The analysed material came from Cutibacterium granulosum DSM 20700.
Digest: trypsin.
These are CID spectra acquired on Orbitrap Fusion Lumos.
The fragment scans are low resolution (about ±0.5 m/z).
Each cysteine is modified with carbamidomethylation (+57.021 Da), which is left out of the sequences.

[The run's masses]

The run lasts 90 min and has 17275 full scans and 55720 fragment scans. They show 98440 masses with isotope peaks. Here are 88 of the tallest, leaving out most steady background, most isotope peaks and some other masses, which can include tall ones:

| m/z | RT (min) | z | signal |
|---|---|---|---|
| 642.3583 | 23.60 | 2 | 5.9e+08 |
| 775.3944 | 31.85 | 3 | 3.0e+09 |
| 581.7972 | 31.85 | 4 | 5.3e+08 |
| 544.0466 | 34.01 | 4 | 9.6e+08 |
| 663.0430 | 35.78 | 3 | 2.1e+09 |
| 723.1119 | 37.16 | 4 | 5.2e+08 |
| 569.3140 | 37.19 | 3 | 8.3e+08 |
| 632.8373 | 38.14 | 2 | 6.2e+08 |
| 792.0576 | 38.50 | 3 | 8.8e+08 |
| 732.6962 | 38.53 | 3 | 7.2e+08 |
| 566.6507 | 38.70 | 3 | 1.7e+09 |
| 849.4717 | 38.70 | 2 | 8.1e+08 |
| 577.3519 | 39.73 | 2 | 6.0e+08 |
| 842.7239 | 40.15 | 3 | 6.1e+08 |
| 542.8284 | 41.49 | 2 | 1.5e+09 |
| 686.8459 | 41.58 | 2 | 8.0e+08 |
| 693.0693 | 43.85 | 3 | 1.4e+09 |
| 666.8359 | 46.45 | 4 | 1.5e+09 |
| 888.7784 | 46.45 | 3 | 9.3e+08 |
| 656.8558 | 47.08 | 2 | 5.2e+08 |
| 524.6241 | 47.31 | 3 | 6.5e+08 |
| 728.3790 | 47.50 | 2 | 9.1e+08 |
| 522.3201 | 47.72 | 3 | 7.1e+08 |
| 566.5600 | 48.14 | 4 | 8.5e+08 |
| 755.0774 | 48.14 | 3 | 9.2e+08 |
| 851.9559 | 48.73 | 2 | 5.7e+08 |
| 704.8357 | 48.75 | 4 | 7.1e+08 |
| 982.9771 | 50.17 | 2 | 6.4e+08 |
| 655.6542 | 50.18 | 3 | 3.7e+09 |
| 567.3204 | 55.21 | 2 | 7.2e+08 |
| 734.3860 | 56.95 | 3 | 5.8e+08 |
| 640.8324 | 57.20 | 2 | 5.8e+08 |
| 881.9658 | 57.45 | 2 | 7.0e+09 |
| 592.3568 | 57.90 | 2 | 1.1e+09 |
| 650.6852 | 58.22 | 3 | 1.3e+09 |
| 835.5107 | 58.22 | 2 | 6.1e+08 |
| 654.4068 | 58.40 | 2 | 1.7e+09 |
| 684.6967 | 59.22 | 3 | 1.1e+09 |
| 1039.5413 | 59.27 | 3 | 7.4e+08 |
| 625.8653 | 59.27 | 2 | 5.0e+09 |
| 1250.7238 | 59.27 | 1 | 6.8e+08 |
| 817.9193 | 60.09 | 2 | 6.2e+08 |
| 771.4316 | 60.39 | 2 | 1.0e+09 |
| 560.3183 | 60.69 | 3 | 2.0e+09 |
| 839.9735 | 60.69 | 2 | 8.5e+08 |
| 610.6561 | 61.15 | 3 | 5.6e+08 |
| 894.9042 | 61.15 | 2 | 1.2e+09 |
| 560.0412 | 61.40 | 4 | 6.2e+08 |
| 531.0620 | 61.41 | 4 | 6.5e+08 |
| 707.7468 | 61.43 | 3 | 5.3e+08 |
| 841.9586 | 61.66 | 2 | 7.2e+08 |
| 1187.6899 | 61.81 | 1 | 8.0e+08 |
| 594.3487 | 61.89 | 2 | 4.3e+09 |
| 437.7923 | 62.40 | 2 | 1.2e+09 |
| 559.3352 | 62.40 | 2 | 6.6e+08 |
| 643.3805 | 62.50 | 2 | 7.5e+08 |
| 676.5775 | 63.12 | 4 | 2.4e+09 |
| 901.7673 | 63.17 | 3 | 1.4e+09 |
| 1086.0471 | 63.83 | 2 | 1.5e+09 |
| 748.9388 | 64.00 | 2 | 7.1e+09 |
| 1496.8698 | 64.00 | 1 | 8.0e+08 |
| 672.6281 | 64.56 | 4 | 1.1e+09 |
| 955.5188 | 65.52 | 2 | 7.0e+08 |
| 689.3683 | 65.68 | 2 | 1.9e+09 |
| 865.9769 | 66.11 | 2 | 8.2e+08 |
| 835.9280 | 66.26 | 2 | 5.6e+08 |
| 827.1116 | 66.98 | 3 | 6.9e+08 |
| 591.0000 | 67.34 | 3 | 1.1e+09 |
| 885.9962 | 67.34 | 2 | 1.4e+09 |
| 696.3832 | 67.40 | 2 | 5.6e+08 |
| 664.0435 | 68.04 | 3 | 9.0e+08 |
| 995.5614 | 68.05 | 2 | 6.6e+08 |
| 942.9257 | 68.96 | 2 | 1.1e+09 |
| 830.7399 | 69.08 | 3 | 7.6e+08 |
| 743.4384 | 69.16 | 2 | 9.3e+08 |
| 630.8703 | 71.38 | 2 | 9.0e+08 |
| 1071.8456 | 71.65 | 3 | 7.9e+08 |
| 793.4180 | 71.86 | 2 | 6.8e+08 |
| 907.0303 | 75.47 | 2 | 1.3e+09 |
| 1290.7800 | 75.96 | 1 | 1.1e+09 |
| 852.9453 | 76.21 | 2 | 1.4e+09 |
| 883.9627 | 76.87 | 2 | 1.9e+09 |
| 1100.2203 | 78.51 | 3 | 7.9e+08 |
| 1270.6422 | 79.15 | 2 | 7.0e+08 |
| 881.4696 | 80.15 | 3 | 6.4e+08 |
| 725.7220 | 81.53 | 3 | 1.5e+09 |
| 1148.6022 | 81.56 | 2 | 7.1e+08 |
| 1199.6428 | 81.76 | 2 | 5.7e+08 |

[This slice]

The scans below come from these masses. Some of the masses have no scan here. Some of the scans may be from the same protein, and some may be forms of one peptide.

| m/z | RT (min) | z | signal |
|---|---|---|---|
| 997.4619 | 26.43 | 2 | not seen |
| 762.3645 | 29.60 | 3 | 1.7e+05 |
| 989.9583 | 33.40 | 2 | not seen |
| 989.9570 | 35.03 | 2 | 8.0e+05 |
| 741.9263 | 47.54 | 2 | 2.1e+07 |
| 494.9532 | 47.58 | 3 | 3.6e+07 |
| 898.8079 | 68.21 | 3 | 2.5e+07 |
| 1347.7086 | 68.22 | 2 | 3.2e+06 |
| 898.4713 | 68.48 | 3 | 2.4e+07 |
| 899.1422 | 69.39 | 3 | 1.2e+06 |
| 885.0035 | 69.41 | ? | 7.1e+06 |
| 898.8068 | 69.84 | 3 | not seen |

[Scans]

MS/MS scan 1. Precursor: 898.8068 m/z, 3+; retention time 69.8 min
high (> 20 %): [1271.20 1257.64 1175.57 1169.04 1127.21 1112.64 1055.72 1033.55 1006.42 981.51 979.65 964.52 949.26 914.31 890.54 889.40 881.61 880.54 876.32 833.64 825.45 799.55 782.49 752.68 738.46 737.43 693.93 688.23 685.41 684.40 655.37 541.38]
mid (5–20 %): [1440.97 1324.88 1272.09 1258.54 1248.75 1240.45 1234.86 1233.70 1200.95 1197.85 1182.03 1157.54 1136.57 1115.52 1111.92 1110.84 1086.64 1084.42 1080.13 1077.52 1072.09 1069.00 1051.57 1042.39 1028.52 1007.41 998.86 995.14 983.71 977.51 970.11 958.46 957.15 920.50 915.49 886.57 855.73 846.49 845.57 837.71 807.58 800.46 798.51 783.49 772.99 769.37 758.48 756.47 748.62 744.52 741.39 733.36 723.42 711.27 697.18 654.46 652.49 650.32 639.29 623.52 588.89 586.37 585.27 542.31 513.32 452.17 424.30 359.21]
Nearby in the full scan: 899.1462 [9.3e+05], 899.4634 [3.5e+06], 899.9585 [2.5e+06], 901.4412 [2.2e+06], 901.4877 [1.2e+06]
Interpreted peaks: none made
Peptide: not identified

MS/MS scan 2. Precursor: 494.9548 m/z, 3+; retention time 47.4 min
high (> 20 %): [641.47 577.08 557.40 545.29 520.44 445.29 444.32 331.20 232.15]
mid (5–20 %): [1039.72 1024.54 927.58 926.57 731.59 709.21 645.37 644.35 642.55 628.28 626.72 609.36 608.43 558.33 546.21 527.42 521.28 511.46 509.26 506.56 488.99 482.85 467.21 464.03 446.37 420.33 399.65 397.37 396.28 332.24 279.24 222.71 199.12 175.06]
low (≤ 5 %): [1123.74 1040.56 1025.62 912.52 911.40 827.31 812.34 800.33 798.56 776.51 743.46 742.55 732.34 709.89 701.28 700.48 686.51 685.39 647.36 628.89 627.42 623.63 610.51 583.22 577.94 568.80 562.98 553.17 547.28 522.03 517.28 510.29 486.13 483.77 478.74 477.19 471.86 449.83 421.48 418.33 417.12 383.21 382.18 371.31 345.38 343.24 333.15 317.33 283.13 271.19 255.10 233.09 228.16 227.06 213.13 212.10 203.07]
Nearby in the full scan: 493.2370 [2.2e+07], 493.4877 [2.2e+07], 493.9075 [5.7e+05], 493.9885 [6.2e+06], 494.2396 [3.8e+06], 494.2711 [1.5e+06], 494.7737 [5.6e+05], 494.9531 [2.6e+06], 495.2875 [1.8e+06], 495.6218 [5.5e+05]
Interpreted peaks:
331.20: y3+
444.32: y4+
520.44: b11++
577.08: b12++
445.29: y4+ iso1
557.40: y5+
232.15: y2+
644.35: b6+
626.72: b13++
464.03: b10++
420.33: y9++
926.57: b10+
175.06: y1+
645.37: b6+ iso1
558.33: y5+ iso1
228.16: b2+
742.55: y8+
343.24: y7++
685.39: y7+
382.18: b4+
Peptide: VKGPDFPGGALIVGR (secure, 99%)

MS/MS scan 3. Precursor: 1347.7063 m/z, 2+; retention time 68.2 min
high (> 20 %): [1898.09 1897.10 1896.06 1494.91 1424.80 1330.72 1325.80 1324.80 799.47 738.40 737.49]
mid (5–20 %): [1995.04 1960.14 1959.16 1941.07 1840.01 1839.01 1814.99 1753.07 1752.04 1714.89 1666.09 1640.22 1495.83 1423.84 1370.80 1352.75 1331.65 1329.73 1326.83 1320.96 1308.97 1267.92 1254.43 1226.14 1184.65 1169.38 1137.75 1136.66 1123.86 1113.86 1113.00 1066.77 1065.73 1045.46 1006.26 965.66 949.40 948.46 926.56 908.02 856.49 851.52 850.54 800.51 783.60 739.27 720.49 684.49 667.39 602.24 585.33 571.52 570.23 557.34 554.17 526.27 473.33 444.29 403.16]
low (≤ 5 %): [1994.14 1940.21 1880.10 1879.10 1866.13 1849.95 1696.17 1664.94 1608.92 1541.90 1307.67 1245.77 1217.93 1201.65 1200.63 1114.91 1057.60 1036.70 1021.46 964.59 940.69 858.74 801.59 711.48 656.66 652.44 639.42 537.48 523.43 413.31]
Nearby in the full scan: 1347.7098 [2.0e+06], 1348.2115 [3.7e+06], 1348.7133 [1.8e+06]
Interpreted peaks:
1897.10: y19+ iso1
737.49: y6+
1896.06: y19+
1324.80: y12+
799.47: b7+
738.40: y6+ iso1
1325.80: y12+ iso1
1494.91: y14+
684.49: b6+
800.51: b7+ iso1
1423.84: y13+
1495.83: y14+ iso1
1065.73: y9+
948.46: y19++
1006.26: y20++
1226.14: y24++
1066.77: y9+ iso1
850.54: y7+
585.33: b5+
667.39: b6-NH3+
557.34: a5+
1136.66: y10+
1941.07: b20-NH3+
851.52: y7+ iso1
1752.04: y17+
1370.80: b14+
720.49: y6-NH3+
856.49: b8+
1352.75: b14-H2O+
444.29: a4+
926.56: b9-NH3+
1839.01: y18+
1664.94: y16+
1880.10: y19-NH3+ iso1
1879.10: y19-NH3+
1200.63: b12+
1994.14: y20-NH3+
964.59: y8+
1940.21: b20-H2O+
1541.90: b16-NH3+
1307.67: y12-NH3+
Peptide: FPNLLVN[+0.9840]GSSGIAVGMATNIPTHNLR (secure, 99%)

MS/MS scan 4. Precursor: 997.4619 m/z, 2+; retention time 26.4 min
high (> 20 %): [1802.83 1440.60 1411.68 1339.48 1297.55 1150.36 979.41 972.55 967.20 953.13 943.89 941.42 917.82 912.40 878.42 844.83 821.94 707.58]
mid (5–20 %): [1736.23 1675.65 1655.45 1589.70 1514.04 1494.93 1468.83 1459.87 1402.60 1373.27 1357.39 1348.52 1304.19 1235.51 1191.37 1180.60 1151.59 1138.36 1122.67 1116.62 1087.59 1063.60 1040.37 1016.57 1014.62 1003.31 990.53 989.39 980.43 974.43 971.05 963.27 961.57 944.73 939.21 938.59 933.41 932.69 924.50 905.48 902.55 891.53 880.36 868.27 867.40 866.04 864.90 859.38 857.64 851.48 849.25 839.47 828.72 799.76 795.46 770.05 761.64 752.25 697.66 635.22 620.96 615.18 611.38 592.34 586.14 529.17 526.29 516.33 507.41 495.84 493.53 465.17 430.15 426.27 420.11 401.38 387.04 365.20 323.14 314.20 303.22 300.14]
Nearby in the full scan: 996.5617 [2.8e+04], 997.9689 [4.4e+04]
Interpreted peaks:
1411.68: y14+
707.58: y7+
1297.55: y13+
1802.83: b19-NH3+
1150.36: y12+
878.42: y9+
592.34: y6+
891.53: y18++
1468.83: y15+
1116.62: b11+
323.14: b3-H2O+
526.29: b5+
1402.60: b14+
1459.87: b15+
Peptide: LVQGQGNFGSQGNDGAAAM[+15.9949]R (probable, 90%)

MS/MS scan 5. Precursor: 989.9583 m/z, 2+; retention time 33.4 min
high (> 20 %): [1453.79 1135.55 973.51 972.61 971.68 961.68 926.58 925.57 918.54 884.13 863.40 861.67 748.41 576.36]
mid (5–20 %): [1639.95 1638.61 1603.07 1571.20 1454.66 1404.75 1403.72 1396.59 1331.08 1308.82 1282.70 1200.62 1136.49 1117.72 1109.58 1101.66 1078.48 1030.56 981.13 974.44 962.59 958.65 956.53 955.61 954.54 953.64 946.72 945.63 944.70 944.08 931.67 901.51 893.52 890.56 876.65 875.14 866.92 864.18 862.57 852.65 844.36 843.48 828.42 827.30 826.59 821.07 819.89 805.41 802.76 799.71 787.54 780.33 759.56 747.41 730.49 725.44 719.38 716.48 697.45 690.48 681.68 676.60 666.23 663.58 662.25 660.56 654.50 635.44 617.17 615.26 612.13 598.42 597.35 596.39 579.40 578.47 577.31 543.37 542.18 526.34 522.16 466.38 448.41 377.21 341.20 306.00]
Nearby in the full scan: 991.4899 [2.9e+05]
Interpreted peaks:
1135.55: y12+
576.36: y6+
863.40: y9+
1453.79: y15+
884.13: y18++
377.21: y3+
577.31: y6+ iso1
1078.48: y11+
819.89: y17++
1403.72: b14+
1454.66: y15+ iso1
1136.49: y12+ iso1
901.51: b9+
1282.70: y13+
826.59: b8-H2O+
844.36: b8+
448.41: y4+
981.13: p-H2O++
526.34: b5+
341.20: b3+
1396.59: y14+
1404.75: b14+ iso1
697.45: b7+
Peptide: LVQGQGNFGSQGN[+0.9840]DGAAAMR (uncertain, 50%); else LVQGQGNFGSQ[+0.9840]GNDGAAAMR (uncertain, 45%)
Positional isomers that this scan does not fully resolve.

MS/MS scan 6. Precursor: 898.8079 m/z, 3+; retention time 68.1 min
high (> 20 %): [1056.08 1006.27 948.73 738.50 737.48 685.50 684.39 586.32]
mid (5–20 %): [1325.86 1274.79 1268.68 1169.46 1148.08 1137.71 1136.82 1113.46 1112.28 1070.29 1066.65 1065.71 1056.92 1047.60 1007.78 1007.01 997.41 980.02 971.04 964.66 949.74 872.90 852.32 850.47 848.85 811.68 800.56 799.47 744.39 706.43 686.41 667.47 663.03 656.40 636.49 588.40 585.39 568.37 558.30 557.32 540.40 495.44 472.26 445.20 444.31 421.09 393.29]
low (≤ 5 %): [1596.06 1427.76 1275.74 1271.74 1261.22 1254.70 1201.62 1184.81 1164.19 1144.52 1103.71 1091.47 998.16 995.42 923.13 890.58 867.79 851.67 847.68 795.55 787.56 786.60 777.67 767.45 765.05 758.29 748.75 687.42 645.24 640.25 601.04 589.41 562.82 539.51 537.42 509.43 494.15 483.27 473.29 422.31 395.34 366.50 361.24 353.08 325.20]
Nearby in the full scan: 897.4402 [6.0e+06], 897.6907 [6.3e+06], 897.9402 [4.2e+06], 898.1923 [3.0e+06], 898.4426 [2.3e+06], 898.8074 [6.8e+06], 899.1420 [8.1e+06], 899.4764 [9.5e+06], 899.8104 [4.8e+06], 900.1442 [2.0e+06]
Same neutral mass as scan 3, at another charge and at about the same time. The peaks in common include that scan's b6+, b7+, y6+, y7+, y8+, y9+, y19++ and y20++.
Interpreted peaks:
737.48: y6+
738.50: y6+ iso1
684.39: b6+
1006.27: y20++
948.73: y19++
568.37: b5-NH3+
1112.28: y22++
1065.71: y9+
585.39: b5+
799.47: b7+
636.49: b13++
850.47: y7+
557.32: a5+
472.26: b4+
1047.60: y9-H2O+
667.47: b6-NH3+
964.66: y8+
1427.76: b15+
1271.74: b13+
923.13: b19++
851.67: y7+ iso1
1254.70: b13-NH3+
Peptide: FPNLLVN[+0.9840]GSSGIAVGMATNIPTHNLR (probable, 90%)

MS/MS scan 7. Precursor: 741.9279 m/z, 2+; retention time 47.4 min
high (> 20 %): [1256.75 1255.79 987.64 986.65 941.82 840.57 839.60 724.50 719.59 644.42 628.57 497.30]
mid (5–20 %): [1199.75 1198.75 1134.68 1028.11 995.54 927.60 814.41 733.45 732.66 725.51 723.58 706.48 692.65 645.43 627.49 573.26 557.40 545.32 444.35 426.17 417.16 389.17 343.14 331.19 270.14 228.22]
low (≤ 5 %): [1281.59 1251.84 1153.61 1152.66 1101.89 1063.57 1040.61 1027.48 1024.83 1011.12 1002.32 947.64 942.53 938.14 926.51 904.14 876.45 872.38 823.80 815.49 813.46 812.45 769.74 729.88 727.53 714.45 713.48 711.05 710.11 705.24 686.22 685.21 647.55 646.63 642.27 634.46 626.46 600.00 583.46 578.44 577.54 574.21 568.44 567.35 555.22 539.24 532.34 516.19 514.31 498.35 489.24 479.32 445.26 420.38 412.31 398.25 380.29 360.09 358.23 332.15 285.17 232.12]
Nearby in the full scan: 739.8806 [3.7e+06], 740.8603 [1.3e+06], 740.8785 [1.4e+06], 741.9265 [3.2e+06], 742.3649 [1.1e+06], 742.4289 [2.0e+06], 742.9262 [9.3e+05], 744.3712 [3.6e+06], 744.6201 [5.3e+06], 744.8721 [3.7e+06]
Same neutral mass as scan 2, in a different charge state and at about the same time. Shared peaks include scan 2's b2+, b6+, b10+, y2+, y3+, y4+ and y5+.
Interpreted peaks:
839.60: y9+
1255.79: y13+
986.65: y10+
840.57: y9+ iso1
1256.75: y13+ iso1
644.42: b6+
497.30: b5+
628.57: y6+ or y13++
724.50: b7-NH3+ or y8-H2O+
987.64: y10+ iso1
692.65: y14++
1198.75: y12+
723.58: b7-H2O+
645.43: b6+ iso1
1199.75: y12+ iso1
444.35: y4+
331.19: y3+
557.40: y5+
1134.68: b12-H2O+
228.22: b2+
498.35: b5+ iso1
713.48: a7+
1251.84: b13+
1152.66: b12+
479.32: b5-H2O+
285.17: b3+
926.51: b10+
232.12: y2+
Peptide: VKGPDFPGGALIVGR (secure, 99%)

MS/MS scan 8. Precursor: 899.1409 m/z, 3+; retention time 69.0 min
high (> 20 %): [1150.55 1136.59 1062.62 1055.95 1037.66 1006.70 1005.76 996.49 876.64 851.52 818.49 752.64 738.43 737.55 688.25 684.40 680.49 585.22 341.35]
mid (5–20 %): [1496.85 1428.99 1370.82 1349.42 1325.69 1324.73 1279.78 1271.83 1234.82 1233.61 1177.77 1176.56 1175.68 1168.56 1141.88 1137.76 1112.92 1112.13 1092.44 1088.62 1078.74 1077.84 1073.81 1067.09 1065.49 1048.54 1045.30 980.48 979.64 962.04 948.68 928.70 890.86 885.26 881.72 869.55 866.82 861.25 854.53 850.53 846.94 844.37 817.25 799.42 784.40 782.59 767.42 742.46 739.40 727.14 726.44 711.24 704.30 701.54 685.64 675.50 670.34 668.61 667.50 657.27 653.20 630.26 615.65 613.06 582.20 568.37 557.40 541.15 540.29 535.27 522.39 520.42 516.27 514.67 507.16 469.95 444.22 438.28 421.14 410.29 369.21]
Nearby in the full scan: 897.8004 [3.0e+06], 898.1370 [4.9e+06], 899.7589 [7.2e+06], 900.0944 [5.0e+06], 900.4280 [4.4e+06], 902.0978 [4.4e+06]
Interpreted peaks:
737.55: y6+
876.64: y17++
1055.95: y21++
684.40: b6+
585.22: b5+
738.43: y6+ iso1
1136.59: y10+
369.21: y6++
799.42: b7+
850.53: y7+
1048.54: y9-NH3+
948.68: y19++
979.64: b20++
1370.82: b14+
1137.76: y10+ iso1
444.22: a4+
1168.56: y23++
1065.49: y9+
1324.73: y12+
1112.13: y22++
1325.69: y12+ iso1
Peptide: FPNLLVN[+0.9840]GSSGIAVGMATNIPTHNLR at M+1 (probable, 90%)

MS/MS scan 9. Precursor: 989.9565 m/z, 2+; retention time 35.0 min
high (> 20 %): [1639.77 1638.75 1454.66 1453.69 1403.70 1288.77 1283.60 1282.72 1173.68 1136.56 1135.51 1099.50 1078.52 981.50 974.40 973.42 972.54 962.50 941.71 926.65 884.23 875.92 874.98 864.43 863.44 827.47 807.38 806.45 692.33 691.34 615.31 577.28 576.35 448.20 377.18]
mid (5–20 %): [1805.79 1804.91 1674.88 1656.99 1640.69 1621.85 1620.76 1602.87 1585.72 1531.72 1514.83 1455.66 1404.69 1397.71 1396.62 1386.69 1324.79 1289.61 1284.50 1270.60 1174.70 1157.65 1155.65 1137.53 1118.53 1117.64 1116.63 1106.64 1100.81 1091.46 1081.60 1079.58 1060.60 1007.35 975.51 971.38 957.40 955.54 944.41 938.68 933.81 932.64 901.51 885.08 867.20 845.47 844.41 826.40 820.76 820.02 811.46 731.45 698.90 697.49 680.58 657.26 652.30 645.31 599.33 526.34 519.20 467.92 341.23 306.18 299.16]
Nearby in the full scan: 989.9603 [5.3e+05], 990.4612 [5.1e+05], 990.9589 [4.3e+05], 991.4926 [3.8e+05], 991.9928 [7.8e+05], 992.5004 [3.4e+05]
Relative to scan 4, the neutral mass is about 15.01 Da lighter. The peaks in common include scan 4's b5+ and b11+. Moved by the same mass: scan 4's y9+ to 863.44, y12+ to 1135.51, y13+ to 1282.72, y14+ to 1396.62, y15+ to 1453.69.
Interpreted peaks:
576.35: y6+
863.44: y9+
884.23: y18++
806.45: y8+
1135.51: y12+
691.34: y7+
1282.72: y13+
827.47: b8-NH3+
864.43: y9+ iso1
1453.69: y15+
1283.60: y13+ iso1
1454.66: y15+ iso1
377.18: y3+
1078.52: y11+
807.38: y8+ iso1
577.28: y6+ iso1
448.20: y4+
692.33: y7+ iso1
1639.77: y17+ iso1
1403.70: b14+
1099.50: b11-NH3+
1638.75: y17+
1288.77: b13+
1173.68: b12+
526.34: b5+
845.47: y9-H2O+
697.49: b7+
1116.63: b11+
1396.62: y14+
844.41: b8+
1585.72: b17-NH3+
1404.69: b14+ iso1
1289.61: b13+ iso1
306.18: y2+
341.23: b3+
1079.58: y11+ iso1
1117.64: b11+ iso1
698.90: y14++
1386.69: b14-NH3+
1174.70: b12+ iso1
901.51: b9+
1805.79: b19+ iso1
826.40: b8-H2O+
1602.87: b17+
1397.71: y14+ iso1
1531.72: b16+
1804.91: b19+
680.58: b7-NH3+
519.20: y5+
1620.76: y17-H2O+
1060.60: y11-H2O+
1155.65: b12-H2O+
820.02: y17++
1270.60: b13-H2O+
Peptide: LVQGQGNFGSQGN[+0.9840]DGAAAMR (secure, 98%)

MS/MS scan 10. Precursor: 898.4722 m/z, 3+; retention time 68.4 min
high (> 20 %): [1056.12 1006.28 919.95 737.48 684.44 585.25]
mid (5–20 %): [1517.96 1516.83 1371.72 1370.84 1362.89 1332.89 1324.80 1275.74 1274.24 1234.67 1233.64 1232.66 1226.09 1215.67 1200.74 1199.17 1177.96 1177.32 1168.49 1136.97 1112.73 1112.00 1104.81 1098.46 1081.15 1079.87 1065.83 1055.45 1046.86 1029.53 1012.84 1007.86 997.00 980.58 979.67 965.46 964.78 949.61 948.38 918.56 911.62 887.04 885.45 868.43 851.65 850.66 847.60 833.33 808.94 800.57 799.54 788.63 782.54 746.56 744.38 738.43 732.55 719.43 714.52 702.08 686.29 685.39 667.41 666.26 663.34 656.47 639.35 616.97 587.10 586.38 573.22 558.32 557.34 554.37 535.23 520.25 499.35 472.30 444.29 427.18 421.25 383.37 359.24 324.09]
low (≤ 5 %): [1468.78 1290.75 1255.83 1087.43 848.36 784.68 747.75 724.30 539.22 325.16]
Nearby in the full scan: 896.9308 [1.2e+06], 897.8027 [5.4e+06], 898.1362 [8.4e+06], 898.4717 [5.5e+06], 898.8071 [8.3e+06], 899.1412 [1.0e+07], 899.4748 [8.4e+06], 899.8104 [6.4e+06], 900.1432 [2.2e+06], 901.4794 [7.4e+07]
Compared with scan 3, the neutral mass is about 1.00 Da lighter. Recurring here: scan 3's b6+, y6+, y7+, y8+, y9+ and y12+.
Interpreted peaks:
737.48: y6+
684.44: b6+
919.95: y18++
667.41: b6-NH3+
850.66: y7+
738.43: y6+ iso1
1065.83: y9+
1055.45: y21++
719.43: y6-H2O+
1324.80: y12+
359.24: b3+
472.30: b4+
1112.00: y22++
964.78: y8+
1029.53: b10+
685.39: b6+ iso1
1168.49: y23++
851.65: y7+ iso1
Peptide: FPNLLVNGSSGIAVGMATNIPTHNLR (probable, 90%)

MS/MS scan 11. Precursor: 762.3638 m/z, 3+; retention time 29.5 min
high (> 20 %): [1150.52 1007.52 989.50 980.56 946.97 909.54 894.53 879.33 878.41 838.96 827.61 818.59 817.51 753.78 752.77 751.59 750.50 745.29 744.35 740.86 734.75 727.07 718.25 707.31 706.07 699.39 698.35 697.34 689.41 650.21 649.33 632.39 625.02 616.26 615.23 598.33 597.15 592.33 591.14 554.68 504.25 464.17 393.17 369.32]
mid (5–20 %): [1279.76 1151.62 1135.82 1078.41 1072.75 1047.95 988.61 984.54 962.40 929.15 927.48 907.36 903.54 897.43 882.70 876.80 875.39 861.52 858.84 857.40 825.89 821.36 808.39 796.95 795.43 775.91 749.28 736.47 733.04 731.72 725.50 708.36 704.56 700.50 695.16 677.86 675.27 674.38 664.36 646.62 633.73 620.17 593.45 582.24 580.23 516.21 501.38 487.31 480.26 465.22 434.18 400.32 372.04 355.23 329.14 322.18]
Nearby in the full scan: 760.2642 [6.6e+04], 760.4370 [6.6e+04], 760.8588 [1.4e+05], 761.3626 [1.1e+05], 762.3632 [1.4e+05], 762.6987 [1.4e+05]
Relative to scan 4, this peptide measures about 291.16 Da heavier. Recurring here: scan 4's y6+, y7+, y9+ and y12+. Moved by the same mass: that scan's b5+ to 817.51 (b7+ here).
Interpreted peaks:
878.41: y9+
464.17: y4+
592.33: y6+
393.17: y3+
632.39: b5+
734.75: y15++
504.25: b4+
827.61: y17++
879.33: y9+ iso1
706.07: y14++
1150.52: y12+
817.51: b7+
649.33: y13++
689.41: b6+
707.31: y7+
946.97: b19++
322.18: y2+
988.61: b9+ or y20-H2O++
593.45: y6+ iso1
1279.76: b12+
821.36: y8+
1151.62: y12+ iso1
487.31: b4-NH3+
733.04: b14++
704.56: b13++
465.22: y4+ iso1
Peptide: YKLVQGQGNFGSQGNDGAAAM[+15.9949]R (secure, 99%)

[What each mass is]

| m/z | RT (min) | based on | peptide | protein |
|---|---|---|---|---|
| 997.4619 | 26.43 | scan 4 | LVQGQGNFGSQGNDGAAAM[+15.9949]R | gyrA |
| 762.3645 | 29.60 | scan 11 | YKLVQGQGNFGSQGNDGAAAM[+15.9949]R | gyrA |
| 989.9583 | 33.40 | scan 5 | LVQGQGNFGSQGN[+0.9840]DGAAAMR (site uncertain) | gyrA |
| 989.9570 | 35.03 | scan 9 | LVQGQGNFGSQGN[+0.9840]DGAAAMR | gyrA |
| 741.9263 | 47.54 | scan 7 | VKGPDFPGGALIVGR | gyrA |
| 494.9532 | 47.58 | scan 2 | VKGPDFPGGALIVGR | gyrA |
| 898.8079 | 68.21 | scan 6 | FPNLLVN[+0.9840]GSSGIAVGMATNIPTHNLR | gyrA |
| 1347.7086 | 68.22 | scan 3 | FPNLLVN[+0.9840]GSSGIAVGMATNIPTHNLR | gyrA |
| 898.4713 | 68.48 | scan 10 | FPNLLVNGSSGIAVGMATNIPTHNLR | gyrA |
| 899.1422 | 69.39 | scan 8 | FPNLLVN[+0.9840]GSSGIAVGMATNIPTHNLR at M+1 | gyrA |
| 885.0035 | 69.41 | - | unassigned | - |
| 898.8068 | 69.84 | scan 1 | unassigned | - |

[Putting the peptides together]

- Scans 2, 3, 4, 5, 6, 7, 8, 9, 10 and 11: 4 peptides of DNA gyrase subunit A (gyrA, A0A9X5LUB8). These scans cover residues 118-139, 181-206 and 234-248 of its 899 residues.